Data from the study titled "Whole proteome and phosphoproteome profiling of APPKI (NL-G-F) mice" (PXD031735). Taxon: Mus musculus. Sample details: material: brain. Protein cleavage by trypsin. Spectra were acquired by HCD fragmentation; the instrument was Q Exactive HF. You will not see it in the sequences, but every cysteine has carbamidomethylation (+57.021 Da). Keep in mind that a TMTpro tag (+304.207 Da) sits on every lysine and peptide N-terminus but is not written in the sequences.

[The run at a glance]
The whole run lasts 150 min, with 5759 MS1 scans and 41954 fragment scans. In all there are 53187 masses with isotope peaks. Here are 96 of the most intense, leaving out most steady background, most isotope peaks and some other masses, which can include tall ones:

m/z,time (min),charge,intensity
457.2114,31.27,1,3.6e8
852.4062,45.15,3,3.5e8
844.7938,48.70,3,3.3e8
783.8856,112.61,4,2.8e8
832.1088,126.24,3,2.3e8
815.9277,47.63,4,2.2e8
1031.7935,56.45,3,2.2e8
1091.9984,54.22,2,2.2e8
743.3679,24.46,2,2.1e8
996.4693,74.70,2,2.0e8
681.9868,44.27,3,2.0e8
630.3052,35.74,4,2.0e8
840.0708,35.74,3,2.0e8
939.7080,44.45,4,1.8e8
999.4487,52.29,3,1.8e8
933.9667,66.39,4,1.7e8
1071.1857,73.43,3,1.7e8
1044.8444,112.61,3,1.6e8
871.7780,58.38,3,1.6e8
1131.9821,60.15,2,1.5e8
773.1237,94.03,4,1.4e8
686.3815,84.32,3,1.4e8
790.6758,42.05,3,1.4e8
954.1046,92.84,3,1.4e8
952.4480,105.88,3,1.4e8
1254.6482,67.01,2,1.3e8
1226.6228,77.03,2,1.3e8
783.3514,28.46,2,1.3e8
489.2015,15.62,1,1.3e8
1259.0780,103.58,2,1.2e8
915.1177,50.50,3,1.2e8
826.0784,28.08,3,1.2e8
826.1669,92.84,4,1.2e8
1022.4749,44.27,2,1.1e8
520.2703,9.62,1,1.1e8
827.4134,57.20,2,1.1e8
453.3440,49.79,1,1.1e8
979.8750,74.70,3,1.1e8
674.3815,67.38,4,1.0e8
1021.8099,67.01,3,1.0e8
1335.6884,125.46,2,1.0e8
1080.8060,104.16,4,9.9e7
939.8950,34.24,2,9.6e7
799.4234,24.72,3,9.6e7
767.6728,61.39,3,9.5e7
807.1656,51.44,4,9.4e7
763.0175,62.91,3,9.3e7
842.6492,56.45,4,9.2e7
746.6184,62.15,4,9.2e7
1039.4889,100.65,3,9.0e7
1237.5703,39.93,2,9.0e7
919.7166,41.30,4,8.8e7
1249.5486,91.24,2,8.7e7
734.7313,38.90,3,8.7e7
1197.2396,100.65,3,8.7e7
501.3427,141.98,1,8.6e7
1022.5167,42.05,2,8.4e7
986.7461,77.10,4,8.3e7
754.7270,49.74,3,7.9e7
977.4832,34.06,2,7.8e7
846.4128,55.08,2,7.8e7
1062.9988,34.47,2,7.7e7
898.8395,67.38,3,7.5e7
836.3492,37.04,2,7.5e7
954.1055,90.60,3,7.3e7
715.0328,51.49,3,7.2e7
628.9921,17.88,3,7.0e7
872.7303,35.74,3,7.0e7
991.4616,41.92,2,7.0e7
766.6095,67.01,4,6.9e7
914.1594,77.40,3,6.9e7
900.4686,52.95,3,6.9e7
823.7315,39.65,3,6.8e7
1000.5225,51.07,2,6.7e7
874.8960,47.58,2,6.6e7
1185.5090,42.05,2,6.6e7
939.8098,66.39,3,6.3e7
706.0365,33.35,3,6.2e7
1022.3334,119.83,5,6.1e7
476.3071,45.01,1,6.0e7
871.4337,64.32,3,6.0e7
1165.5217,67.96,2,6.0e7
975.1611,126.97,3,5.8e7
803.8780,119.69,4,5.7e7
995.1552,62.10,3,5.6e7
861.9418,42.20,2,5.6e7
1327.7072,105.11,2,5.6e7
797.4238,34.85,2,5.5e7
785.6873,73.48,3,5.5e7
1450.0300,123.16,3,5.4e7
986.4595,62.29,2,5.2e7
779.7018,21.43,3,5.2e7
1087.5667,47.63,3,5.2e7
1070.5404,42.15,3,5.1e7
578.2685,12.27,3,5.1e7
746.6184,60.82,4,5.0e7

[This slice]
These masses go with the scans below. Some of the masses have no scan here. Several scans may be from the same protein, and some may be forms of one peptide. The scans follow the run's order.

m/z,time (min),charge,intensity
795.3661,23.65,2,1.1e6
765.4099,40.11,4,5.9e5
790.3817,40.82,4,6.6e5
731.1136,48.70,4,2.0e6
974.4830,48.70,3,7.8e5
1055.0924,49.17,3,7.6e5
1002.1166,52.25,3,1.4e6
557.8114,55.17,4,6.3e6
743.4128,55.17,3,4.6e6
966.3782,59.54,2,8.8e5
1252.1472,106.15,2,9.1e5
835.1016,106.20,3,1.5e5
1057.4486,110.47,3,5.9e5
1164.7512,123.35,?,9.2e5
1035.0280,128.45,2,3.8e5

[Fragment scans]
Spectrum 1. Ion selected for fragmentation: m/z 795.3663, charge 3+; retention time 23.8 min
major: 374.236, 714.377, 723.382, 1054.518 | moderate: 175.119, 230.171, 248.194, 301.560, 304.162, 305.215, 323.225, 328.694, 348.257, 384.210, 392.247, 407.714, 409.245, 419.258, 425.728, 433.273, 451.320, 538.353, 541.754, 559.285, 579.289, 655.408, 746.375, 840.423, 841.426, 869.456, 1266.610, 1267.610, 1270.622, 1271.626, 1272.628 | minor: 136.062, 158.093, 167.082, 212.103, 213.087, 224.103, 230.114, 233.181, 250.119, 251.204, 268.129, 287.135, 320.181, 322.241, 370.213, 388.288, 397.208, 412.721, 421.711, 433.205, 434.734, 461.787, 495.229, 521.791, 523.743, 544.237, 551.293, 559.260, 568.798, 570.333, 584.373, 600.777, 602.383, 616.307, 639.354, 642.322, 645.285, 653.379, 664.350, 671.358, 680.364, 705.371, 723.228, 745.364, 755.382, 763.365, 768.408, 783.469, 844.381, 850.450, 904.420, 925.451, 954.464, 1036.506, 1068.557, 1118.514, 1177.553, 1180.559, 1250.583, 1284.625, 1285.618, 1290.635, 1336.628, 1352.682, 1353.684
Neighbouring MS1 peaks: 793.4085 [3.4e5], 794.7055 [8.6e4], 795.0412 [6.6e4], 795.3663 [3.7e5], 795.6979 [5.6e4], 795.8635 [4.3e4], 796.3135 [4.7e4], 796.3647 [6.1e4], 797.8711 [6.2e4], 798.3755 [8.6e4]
Fragment matches:
579.29	b2
305.22	intact tag
538.35	y2
451.32	y1
419.26	b1
869.46	y5
653.38	y3
551.29	a2
745.36	b4-H3PO4
768.41	y4
1068.56	y8
Peptide matches:
1. NCPS(ph)PM(ox)QTGAATDDSK, 0.90
From: ELAV-like protein 4 (Elavl4, Q61701)

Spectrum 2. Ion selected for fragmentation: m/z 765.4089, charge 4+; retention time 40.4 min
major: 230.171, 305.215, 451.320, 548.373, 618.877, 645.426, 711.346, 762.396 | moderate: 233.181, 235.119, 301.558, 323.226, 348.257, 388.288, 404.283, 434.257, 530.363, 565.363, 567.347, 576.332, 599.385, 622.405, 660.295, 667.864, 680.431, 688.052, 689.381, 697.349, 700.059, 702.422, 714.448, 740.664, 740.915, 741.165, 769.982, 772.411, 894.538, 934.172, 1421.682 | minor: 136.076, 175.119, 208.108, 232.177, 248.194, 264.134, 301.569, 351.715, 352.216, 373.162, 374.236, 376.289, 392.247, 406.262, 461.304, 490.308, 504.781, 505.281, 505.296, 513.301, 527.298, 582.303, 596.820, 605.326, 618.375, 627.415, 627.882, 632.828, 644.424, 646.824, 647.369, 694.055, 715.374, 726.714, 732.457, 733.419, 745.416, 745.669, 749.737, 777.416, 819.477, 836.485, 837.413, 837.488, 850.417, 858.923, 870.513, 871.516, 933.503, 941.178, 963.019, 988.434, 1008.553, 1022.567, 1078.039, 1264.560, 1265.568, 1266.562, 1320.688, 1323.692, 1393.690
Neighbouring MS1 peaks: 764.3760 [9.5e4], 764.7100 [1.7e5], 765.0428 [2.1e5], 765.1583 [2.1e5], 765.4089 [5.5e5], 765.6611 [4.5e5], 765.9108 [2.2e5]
Fragment matches:
451.32	y1
645.43	y3
548.37	y2
762.40	b5
305.22	intact tag
711.35	b11++
434.26	b1
530.36	y2-H2O
714.45	y4-H3PO4
740.92	p-H3PO4++++ 13C
576.33	b3
1421.68	b11
741.17	p-H3PO4++++ 13C2
740.66	p-H3PO4++++
769.98	y9-H3PO4++
622.41	y6-H3PO4++
505.30	b2
858.92	b14++
647.37	b4
582.30	b9++
406.26	a1
1393.69	a11
850.42	b14-NH3++
646.82	b10++
627.42	y3-H2O
837.41	b18+++
Peptide matches:
1. EAAADTSGREEPPTPKS(ph)PPK picked at isotope +1, 0.95
From: Formin-like protein 1 (Fmnl1, Q9JL26)

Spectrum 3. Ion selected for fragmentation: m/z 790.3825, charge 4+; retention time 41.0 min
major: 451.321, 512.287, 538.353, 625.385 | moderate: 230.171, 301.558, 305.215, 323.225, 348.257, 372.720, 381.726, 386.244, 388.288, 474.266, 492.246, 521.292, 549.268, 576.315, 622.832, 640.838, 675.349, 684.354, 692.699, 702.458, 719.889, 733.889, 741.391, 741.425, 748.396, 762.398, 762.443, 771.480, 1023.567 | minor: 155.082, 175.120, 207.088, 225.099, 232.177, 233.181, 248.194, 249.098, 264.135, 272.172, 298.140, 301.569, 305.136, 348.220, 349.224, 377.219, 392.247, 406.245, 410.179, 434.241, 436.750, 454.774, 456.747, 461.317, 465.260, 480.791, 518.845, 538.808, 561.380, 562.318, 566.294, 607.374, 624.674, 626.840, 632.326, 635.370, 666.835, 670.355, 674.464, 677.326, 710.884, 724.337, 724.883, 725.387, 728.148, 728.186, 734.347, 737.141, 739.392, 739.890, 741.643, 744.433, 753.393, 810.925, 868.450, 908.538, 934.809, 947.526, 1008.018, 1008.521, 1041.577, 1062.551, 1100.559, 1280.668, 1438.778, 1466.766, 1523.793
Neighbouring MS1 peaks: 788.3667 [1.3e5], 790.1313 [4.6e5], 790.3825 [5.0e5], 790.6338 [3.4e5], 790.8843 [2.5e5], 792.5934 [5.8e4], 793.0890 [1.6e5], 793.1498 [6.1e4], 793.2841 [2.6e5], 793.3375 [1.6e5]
Fragment matches:
625.39	y3
538.35	y2
512.29	b6-H3PO4++
451.32	y1
762.40	b11-H3PO4++
684.35	b9-H3PO4++
381.73	y4++
762.44	y4
372.72	y4-H2O++
719.89	y11-H3PO4++
748.40	y12-H3PO4++
733.89	b10-H3PO4++
640.84	b8-H3PO4++
1023.57	b6-H3PO4
305.22	intact tag
576.32	b7-H3PO4++
622.83	y9-H3PO4++
474.27	y6++
702.46	b3
386.24	b4-H3PO4++
771.48	b4-H3PO4
225.10	internal HS
155.08	internal GP
1523.79	b11-H3PO4
947.53	y6
454.77	b5-H3PO4++
1466.77	b10-H3PO4
461.32	b1
465.26	y6-H2O++
810.93	b12-H3PO4++
744.43	y4-H2O
607.37	y3-H2O
674.46	a3
410.18	internal GQHS
1062.55	y7
436.75	y5-H2O++
724.34	b9-H2O++
908.54	b5-H3PO4
1280.67	b8-H3PO4
561.38	a2
207.09	internal HS-H2O
Peptide matches:
1. RQLS(ph)HDQESVGPPS(ph)LDGQHSSK picked at isotope +1, 0.99
From: Rho GTPase-activating protein 21 (Arhgap21, Q6DFV3)

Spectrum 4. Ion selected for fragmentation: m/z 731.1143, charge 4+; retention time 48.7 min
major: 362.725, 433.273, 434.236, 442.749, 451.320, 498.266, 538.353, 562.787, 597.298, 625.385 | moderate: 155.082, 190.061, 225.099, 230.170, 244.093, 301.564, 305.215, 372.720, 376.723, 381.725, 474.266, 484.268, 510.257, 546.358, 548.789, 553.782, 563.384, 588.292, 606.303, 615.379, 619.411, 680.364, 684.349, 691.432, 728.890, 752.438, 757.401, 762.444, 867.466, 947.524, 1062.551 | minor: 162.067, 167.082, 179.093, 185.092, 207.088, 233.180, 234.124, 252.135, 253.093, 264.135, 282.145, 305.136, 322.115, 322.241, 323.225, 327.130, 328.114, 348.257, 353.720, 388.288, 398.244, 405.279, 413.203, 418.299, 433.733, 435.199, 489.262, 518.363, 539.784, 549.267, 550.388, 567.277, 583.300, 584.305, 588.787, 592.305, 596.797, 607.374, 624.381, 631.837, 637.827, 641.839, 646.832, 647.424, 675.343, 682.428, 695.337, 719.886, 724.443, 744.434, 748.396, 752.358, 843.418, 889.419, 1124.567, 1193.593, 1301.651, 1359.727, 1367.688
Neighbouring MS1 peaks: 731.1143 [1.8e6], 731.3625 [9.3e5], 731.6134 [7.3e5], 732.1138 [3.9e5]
Fragment matches:
434.24	b5-H3PO4++
625.39	y3
498.27	b6-H3PO4++
538.35	y2
451.32	y1
562.79	b7-H3PO4++
433.27	b1
762.44	y4
728.89	y11++
606.30	b8-H3PO4++
867.47	b5-H3PO4
510.26	internal PPSLD
757.40	y12++
546.36	b2
752.44	b4-H3PO4
615.38	b3-H3PO4
381.73	y4++
947.52	y6
372.72	y4-H2O++
155.08	internal GP
680.36	y10++
684.35	b10-H3PO4++
305.22	intact tag
474.27	y6++
376.72	b4-H3PO4++
1062.55	y7
244.09	internal DQ
225.10	internal HS
413.20	internal PSLD
567.28	internal PPSLDG
1359.73	y10
744.43	y4-H2O
282.15	internal PPS
1367.69	b10-H3PO4
264.14	internal PPS-H2O
167.08	internal PS-H2O
518.36	a2
405.28	a1
748.40	y12-H2O++
719.89	y11-H2O++
631.84	y9++
253.09	internal HD
207.09	internal HS-H2O
252.14	internal GPP
1124.57	b7-H3PO4
185.09	internal PS
607.37	y3-H2O
Peptide matches:
1. QLS(ph)HDQESVGPPSLDGQHSSK, 0.99
From: Rho GTPase-activating protein 21 (Arhgap21, Q6DFV3)

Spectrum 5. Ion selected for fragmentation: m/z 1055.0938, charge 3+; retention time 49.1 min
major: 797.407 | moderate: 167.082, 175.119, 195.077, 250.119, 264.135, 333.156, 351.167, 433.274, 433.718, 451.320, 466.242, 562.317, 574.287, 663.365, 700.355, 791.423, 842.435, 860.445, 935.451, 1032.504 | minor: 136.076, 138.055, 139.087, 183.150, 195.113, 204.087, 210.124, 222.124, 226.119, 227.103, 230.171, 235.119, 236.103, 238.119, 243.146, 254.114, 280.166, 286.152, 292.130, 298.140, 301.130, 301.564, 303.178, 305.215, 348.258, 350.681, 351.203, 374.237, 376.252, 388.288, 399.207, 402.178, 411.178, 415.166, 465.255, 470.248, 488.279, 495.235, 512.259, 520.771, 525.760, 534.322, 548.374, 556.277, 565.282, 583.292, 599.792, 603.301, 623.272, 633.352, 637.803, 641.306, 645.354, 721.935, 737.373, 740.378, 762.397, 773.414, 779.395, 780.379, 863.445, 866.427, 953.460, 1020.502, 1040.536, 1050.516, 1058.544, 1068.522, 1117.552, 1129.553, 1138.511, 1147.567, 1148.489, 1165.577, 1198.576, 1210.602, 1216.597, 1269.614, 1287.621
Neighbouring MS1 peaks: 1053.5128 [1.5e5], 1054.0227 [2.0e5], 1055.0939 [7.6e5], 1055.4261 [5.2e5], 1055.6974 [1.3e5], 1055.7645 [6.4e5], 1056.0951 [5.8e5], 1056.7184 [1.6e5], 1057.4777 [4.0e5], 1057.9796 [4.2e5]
Fragment matches:
797.41	y6
860.45	b5-H3PO4
466.24	y3
175.12	y1
562.32	b2
700.36	y5
433.72	y7-H3PO4++
791.42	b4
433.27	b1
574.29	y10-H3PO4++
264.14	internal YQ-CO
663.37	b3
1147.57	y10-H3PO4
305.22	intact tag
603.30	y4
1050.52	y9-H3PO4
303.18	y2
866.43	y7-H3PO4
399.21	y6++
780.38	y6-NH3
235.12	internal PH
623.27	y10++
773.41	b4-H2O
953.46	y8-H3PO4
1058.54	b7-H3PO4
195.11	internal PP
301.13	internal HY
292.13	internal YQ
645.35	b3-H2O
1148.49	y9
1138.51	b7-H2O
350.68	y5++
136.08	imm Y
286.15	y2-NH3
534.32	a2
495.24	internal PPHY
525.76	y9-H3PO4++
Peptide matches:
1. QETQS(ph)PTM(ox)S(ph)PLAS(ph)PPSS(ph)PPHYQR, 0.90
From: RalBP1-associated Eps domain-containing protein 2 (Reps2, Q80XA6)

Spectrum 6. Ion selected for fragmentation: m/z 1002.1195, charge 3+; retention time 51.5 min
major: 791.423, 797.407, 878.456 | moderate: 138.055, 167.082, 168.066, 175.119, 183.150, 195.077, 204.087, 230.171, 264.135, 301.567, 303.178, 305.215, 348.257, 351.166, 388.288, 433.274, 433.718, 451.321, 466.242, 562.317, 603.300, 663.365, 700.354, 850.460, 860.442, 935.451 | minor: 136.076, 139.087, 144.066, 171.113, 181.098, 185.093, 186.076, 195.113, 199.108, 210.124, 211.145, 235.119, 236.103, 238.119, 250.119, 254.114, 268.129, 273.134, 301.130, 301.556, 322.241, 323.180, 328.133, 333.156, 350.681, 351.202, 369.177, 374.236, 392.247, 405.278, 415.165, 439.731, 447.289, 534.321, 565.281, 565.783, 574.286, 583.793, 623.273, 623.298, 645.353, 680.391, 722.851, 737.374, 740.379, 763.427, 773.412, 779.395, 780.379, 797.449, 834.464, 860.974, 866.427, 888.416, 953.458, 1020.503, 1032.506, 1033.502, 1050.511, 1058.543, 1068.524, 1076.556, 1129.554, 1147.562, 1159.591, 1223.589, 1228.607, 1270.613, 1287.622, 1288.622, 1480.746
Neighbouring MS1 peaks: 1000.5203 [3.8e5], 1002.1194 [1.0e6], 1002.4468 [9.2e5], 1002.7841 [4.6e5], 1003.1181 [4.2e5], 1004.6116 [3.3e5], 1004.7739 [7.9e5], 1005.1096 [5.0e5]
Fragment matches:
797.41	y6
791.42	b4
878.46	b5
167.08	internal SP-H2O
433.27	b1
562.32	b2
305.22	intact tag
663.37	b3
175.12	y1
700.35	y5
466.24	y3
860.44	b5-H2O
303.18	y2
850.46	a5
183.15	internal PL-CO
603.30	y4
433.72	y7-H3PO4++
1147.56	y10-H3PO4
1076.56	b7
1050.51	y9-H3PO4
866.43	y7-H3PO4
645.35	b3-H2O
574.29	y10-H3PO4++
623.27	y10++
773.41	b4-H2O
780.38	y6-NH3
211.15	internal PL
405.28	a1
171.11	internal PT-CO
235.12	internal PH
199.11	internal PT
185.09	internal SP
1223.59	b8
181.10	internal PT-H2O
195.11	internal PP
534.32	a2
763.43	a4
1058.54	b7-H2O
953.46	y8-H3PO4
350.68	y5++
273.13	internal HY-CO
301.13	internal HY
136.08	imm Y
1159.59	b8-CH4SO
623.30	internal PPHYQ
Peptide matches:
1. QETQSPTM(ox)SPLAS(ph)PPSS(ph)PPHYQR picked at isotope +1, 0.85
2. QETQSPTM(ox)S(ph)PLASPPSS(ph)PPHYQR picked at isotope +1, 0.15
Same sequence; the site is what is uncertain.
From: RalBP1-associated Eps domain-containing protein 2 (Reps2, Q80XA6)

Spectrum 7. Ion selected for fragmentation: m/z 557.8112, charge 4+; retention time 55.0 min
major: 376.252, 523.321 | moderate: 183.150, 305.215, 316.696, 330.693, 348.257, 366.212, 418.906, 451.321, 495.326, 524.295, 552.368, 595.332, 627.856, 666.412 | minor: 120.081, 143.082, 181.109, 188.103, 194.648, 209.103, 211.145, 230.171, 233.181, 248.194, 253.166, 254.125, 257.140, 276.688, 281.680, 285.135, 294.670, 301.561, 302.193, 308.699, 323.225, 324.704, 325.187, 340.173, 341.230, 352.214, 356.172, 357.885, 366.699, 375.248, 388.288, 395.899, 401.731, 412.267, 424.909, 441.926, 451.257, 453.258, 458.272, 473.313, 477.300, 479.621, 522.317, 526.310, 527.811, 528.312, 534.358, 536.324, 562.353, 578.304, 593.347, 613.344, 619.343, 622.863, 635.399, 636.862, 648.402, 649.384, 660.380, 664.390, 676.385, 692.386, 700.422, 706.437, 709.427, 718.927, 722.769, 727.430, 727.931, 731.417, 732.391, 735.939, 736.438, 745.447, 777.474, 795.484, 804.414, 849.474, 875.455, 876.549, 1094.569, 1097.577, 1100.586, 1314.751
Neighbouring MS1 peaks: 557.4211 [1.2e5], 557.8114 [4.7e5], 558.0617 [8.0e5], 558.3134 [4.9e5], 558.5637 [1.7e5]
Fragment matches:
523.32	b2
376.25	b1
330.69	b3++
451.32	y1
495.33	a2
552.37	y2
666.41	y3
627.86	b9-H3PO4++
305.22	intact tag
366.21	b4++
183.15	internal PI-CO
348.26	a1
401.73	b5++
120.08	imm F
649.38	y3-NH3
412.27	internal AALR
209.10	internal HA
536.32	b7++
660.38	b3
876.55	y5
648.40	y3-H2O
700.42	y10-H3PO4++
593.35	b8++
341.23	internal ALR
257.14	internal FH-CO
357.89	b7+++
211.15	internal PI
731.42	b4
285.14	internal FH
324.70	y3-H2O++
676.39	b10-H3PO4++
736.44	y11-H3PO4++ 13C
735.94	y11-H3PO4++
395.90	b8+++
528.31	b7-NH3++ 13C
276.69	y2++
181.11	internal HA-CO
527.81	b7-NH3++
356.17	internal FHA
458.27	b6++
534.36	y2-H2O
143.08	internal AA
325.19	internal PIN
Peptide matches:
1. AFHAALRNS(ph)PINTK, 0.99
From: Actin-related protein 2/3 complex subunit 5-like protein (Arpc5l, Q9D898)

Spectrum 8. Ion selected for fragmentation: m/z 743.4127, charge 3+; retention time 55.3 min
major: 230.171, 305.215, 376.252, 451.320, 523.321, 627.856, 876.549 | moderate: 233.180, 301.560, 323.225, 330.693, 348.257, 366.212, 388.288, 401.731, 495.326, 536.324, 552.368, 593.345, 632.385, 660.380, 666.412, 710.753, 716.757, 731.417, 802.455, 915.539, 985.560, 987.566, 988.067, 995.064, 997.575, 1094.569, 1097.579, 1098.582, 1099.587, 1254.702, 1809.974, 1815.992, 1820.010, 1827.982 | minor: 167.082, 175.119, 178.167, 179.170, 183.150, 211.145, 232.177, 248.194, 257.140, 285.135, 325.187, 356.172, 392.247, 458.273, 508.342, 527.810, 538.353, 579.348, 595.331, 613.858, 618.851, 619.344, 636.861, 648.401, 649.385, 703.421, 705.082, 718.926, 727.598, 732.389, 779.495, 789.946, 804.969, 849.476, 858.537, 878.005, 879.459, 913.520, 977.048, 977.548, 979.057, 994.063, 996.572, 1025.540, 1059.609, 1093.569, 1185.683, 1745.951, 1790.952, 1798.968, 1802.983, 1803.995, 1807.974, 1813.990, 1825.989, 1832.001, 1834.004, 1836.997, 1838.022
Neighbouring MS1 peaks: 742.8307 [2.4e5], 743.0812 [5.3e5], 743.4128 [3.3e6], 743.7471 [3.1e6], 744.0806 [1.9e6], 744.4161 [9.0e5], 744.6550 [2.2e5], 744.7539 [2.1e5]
Same neutral mass as scan 7, in a different charge state and at about the same time. The peaks in common include scan 7's b5++, b6++, b7++, b8++, y1, y2, y3 and y5.
Fragment matches:
627.86	b9-H3PO4++
376.25	b1
451.32	y1
876.55	y5
305.22	intact tag
523.32	b2
348.26	a1
666.41	y3
660.38	b3
552.37	y2
401.73	b5++
536.32	b7++
366.21	b4++
330.69	b3++
802.46	b5
731.42	b4
710.75	p-H3PO4+++
593.35	b8++
632.39	a3
1254.70	b9-H3PO4
495.33	a2
915.54	b6
183.15	internal PI-CO
527.81	b7-NH3++
458.27	b6++
1025.54	y6-H2O
648.40	y3-H2O
356.17	internal FHA
779.50	y4
703.42	a4
1059.61	y7-H3PO4
649.39	y3-NH3
285.14	internal FH
858.54	y5-H2O
257.14	internal FH-CO
789.95	b12-H3PO4++
211.15	internal PI
1185.68	b8
325.19	internal PIN
878.01	y13-H3PO4++
Peptide matches:
1. AFHAALRNS(ph)PINTK, 0.99
From: Actin-related protein 2/3 complex subunit 5-like protein (Arpc5l, Q9D898)

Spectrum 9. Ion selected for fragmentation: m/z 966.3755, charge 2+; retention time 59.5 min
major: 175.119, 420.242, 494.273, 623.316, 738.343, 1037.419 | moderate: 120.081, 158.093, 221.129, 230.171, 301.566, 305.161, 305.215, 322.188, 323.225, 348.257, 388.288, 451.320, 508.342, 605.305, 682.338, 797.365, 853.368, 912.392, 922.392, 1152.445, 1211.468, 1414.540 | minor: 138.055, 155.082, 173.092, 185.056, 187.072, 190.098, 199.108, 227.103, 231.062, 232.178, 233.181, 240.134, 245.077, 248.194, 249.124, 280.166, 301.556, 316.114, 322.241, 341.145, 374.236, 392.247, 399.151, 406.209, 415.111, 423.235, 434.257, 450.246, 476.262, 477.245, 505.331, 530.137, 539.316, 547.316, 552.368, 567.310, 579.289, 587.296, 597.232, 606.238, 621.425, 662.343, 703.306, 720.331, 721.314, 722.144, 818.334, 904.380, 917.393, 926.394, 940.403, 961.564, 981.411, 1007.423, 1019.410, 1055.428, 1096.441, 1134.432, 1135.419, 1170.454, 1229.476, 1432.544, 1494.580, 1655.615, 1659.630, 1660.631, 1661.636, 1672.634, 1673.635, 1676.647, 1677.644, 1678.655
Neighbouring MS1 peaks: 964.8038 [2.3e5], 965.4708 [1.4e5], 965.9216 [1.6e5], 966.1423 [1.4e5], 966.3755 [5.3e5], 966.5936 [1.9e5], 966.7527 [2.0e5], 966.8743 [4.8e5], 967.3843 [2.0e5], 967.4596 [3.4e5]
Fragment matches:
623.32	y5
738.34	y6
494.27	y4
420.24	b1
175.12	y1
1037.42	y9-H3PO4
922.39	y8-H3PO4
1152.45	y10-H3PO4
682.34	b3
797.37	b4
305.16	y2-NH3
305.22	intact tag
605.31	y5-H2O
120.08	imm F
1414.54	y12-H3PO4
158.09	y1-NH3
221.13	internal TF-CO
912.39	b5
322.19	y2
1211.47	b8-H3PO4
853.37	y7
423.24	y3
567.31	b2
917.39	p-H3PO4++
249.12	internal TF
1096.44	b7-H3PO4
406.21	y3-NH3
476.26	y4-H2O
392.25	a1
245.08	internal DE
720.33	y6-H2O
231.06	internal DD
155.08	internal AT-H2O
477.25	y4-NH3
981.41	b6-H3PO4
316.11	internal DEA
539.32	a2
173.09	internal AT
721.31	y6-NH3
Peptide matches:
1. DFDDDS(ph)DDEATFR, 0.90
From: Poly(A) binding protein, cytoplasmic 1-like 2A (Pabpc1l2a, A0ABA7IW68)

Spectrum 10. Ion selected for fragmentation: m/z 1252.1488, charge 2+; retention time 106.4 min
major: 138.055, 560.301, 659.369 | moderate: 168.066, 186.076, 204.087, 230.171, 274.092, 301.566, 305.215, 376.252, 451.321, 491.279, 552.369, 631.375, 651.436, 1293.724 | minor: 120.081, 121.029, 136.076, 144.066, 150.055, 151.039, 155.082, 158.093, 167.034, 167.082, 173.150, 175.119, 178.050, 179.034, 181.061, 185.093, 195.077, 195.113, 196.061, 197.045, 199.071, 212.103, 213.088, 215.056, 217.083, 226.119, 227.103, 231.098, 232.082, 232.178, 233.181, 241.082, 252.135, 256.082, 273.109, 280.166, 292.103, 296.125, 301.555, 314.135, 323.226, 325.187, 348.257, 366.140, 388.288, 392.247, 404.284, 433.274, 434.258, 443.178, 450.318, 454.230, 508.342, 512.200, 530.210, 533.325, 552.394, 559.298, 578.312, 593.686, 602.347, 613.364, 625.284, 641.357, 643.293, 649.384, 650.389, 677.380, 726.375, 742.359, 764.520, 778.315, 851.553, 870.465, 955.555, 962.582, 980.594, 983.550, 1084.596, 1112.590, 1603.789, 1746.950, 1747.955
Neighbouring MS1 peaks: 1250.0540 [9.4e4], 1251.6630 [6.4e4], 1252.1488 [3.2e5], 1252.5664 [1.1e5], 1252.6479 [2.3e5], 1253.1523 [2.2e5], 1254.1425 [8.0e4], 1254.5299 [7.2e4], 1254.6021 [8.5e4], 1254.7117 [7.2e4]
Fragment matches:
560.30	b3-H3PO4
659.37	b4-H3PO4
491.28	b2
552.37	y2
451.32	y1
376.25	b1
305.22	intact tag
651.44	y3
1293.72	y9
1112.59	b8-H3PO4
348.26	a1
870.47	b6-H3PO4
443.18	internal EPSE
983.55	b7-H3PO4
851.55	y5
764.52	y4
325.19	internal PNL
314.14	internal EPS
296.13	internal EPS-H2O
1747.96	y13 13C
980.59	y6
962.58	y6-H2O
454.23	internal PNLE
1746.95	y13
530.21	internal PSEES
643.29	internal PSEESL
Peptide matches:
1. ADS(ph)VPNLEPSEESLVTK, 0.99
From: Endoplasmic reticulum junction formation protein lunapark (Lnpk, Q7TQ95)

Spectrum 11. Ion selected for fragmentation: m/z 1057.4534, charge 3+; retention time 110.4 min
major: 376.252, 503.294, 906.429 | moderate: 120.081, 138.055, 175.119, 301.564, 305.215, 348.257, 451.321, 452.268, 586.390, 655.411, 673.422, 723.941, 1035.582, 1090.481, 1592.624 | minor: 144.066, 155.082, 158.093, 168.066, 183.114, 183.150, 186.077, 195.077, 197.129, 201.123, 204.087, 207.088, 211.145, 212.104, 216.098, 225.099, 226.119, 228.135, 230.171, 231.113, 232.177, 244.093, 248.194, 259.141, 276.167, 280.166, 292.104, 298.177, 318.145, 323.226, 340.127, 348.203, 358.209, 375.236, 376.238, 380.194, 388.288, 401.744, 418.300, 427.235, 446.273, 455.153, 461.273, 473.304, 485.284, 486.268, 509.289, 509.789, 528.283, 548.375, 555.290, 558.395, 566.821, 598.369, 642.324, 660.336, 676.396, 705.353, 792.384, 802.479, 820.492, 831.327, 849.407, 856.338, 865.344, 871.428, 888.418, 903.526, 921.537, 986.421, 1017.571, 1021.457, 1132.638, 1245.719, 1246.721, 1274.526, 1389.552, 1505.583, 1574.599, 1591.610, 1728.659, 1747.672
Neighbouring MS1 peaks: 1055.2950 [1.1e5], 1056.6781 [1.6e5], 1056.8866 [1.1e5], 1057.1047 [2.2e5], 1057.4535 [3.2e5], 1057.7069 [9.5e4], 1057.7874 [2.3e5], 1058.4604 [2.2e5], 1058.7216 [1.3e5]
Fragment matches:
503.29	y5
376.25	b1
906.43	y10
1035.58	b7
586.39	b3
348.26	a1
673.42	b4
120.08	imm F
175.12	y1
305.22	intact tag
655.41	b4-H2O
1090.48	y12-H3PO4
820.49	b5
888.42	y10-H2O
802.48	b5-H2O
183.15	internal PL-CO
558.40	a3
276.17	y2
921.54	b6
705.35	y7
259.14	y2-NH3
660.34	internal PLSFTN
1246.72	b9 13C
903.53	b6-H2O
1245.72	b9
348.20	internal PLH
216.10	internal TN
158.09	y1-NH3
228.14	internal GAV
849.41	y9
358.21	y3-NH3
1389.55	b24-NH3++
1021.46	y11
792.38	y8
298.18	internal PLS
485.28	y5-H2O
1017.57	b7-H2O
375.24	y3
280.17	internal PLS-H2O
201.12	internal LS
473.30	b2
212.10	internal NP
211.15	internal PL
1132.64	b8
244.09	internal DGA
486.27	y5-NH3
183.11	internal LS-H2O
446.27	y4
Peptide matches:
1. APLSFTNPLHS(ph)DDSDS(ph)DGGSSDGAVTR picked at isotope +1, 0.55
2. APLSFTNPLHSDDS(ph)DS(ph)DGGSSDGAVTR picked at isotope +1, 0.35
3. APLSFTNPLHS(ph)DDS(ph)DSDGGSSDGAVTR picked at isotope +1, 0.05
Same sequence; the site is what is uncertain.
From: Tyrosine-protein phosphatase non-receptor type 12 (Ptpn12, P35831)

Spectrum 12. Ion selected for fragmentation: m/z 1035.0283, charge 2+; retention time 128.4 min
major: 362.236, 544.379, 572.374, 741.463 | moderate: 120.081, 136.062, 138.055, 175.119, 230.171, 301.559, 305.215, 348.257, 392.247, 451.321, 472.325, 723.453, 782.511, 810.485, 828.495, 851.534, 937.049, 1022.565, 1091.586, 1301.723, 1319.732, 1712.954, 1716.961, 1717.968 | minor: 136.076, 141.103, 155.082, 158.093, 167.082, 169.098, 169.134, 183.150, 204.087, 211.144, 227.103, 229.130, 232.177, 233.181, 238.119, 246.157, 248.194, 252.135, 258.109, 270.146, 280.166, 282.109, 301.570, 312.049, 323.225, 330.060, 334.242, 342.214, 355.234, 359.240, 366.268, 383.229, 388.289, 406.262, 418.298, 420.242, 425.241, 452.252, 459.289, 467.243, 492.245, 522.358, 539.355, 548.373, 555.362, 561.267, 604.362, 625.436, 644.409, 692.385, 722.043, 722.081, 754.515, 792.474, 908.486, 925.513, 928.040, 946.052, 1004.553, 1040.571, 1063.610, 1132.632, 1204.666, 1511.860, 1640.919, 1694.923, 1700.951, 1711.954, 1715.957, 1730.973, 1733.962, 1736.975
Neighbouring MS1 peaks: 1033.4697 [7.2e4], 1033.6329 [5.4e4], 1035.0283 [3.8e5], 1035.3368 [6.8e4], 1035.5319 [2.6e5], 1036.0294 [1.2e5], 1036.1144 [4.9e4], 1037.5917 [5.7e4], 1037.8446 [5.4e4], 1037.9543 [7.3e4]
Fragment matches:
741.46	y7
572.37	b3
544.38	a3
362.24	b1
1022.57	y10-H3PO4
810.49	y8-H3PO4
851.53	b6-H3PO4
175.12	y1
305.22	intact tag
472.33	y4
723.45	y7-H2O
782.51	b5
183.15	internal PL-CO
246.16	y2
359.24	y3
1063.61	b8-H3PO4
754.52	a5
229.13	y2-NH3
211.14	internal PL
252.14	internal PAT-H2O
334.24	a1
459.29	b2
270.15	internal PAT
158.09	y1-NH3
383.23	internal PATL
925.51	y9-H3PO4
141.10	internal PA-CO
342.21	y3-NH3
169.10	internal PA
555.36	y5-H2O
644.41	y6
Peptide matches:
1. GPLPLS(ph)PDS(ph)PATLLAR, 0.98
From: Potassium/sodium hyperpolarization-activated cyclic nucleotide-gated channel 3 (Hcn3, O88705)

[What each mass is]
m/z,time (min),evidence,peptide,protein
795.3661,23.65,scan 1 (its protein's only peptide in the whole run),NCPS(ph)PM(ox)QTGAATDDSK,Elavl4 (rests on one peptide)
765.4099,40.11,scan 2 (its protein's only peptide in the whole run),EAAADTSGREEPPTPKS(ph)PPK picked at isotope +1,Fmnl1 (rests on one peptide)
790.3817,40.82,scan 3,RQLS(ph)HDQESVGPPS(ph)LDGQHSSK picked at isotope +1,Arhgap21
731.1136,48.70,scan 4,QLS(ph)HDQESVGPPSLDGQHSSK,Arhgap21
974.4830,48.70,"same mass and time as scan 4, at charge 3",QLS(ph)HDQESVGPPSLDGQHSSK,Arhgap21
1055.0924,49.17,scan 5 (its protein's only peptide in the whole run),QETQS(ph)PTM(ox)S(ph)PLAS(ph)PPSS(ph)PPHYQR,Reps2 (rests on one peptide)
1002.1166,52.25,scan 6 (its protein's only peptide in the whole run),QETQSPTM(ox)SPLAS(ph)PPSS(ph)PPHYQR picked at isotope +1 (site uncertain),Reps2 (rests on one peptide)
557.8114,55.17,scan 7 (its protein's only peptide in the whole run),AFHAALRNS(ph)PINTK,Arpc5l (rests on one peptide)
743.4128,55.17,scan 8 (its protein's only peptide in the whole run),AFHAALRNS(ph)PINTK,Arpc5l (rests on one peptide)
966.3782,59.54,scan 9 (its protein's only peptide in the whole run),DFDDDS(ph)DDEATFR,Pabpc1l2a (rests on one peptide)
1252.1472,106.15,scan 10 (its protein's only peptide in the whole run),ADS(ph)VPNLEPSEESLVTK,Lnpk (rests on one peptide)
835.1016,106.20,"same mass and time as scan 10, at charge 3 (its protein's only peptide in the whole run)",ADS(ph)VPNLEPSEESLVTK,Lnpk (rests on one peptide)
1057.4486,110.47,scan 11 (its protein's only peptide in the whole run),APLSFTNPLHS(ph)DDSDS(ph)DGGSSDGAVTR picked at isotope +1 (site uncertain),Ptpn12 (rests on one peptide)
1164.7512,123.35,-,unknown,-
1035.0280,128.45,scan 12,GPLPLS(ph)PDS(ph)PATLLAR,Hcn3

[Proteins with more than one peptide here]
- Scans 3 and 4: 2 peptides of Rho GTPase-activating protein 21 (Arhgap21, Q6DFV3). These scans cover residues 848-869 of its 1945 residues.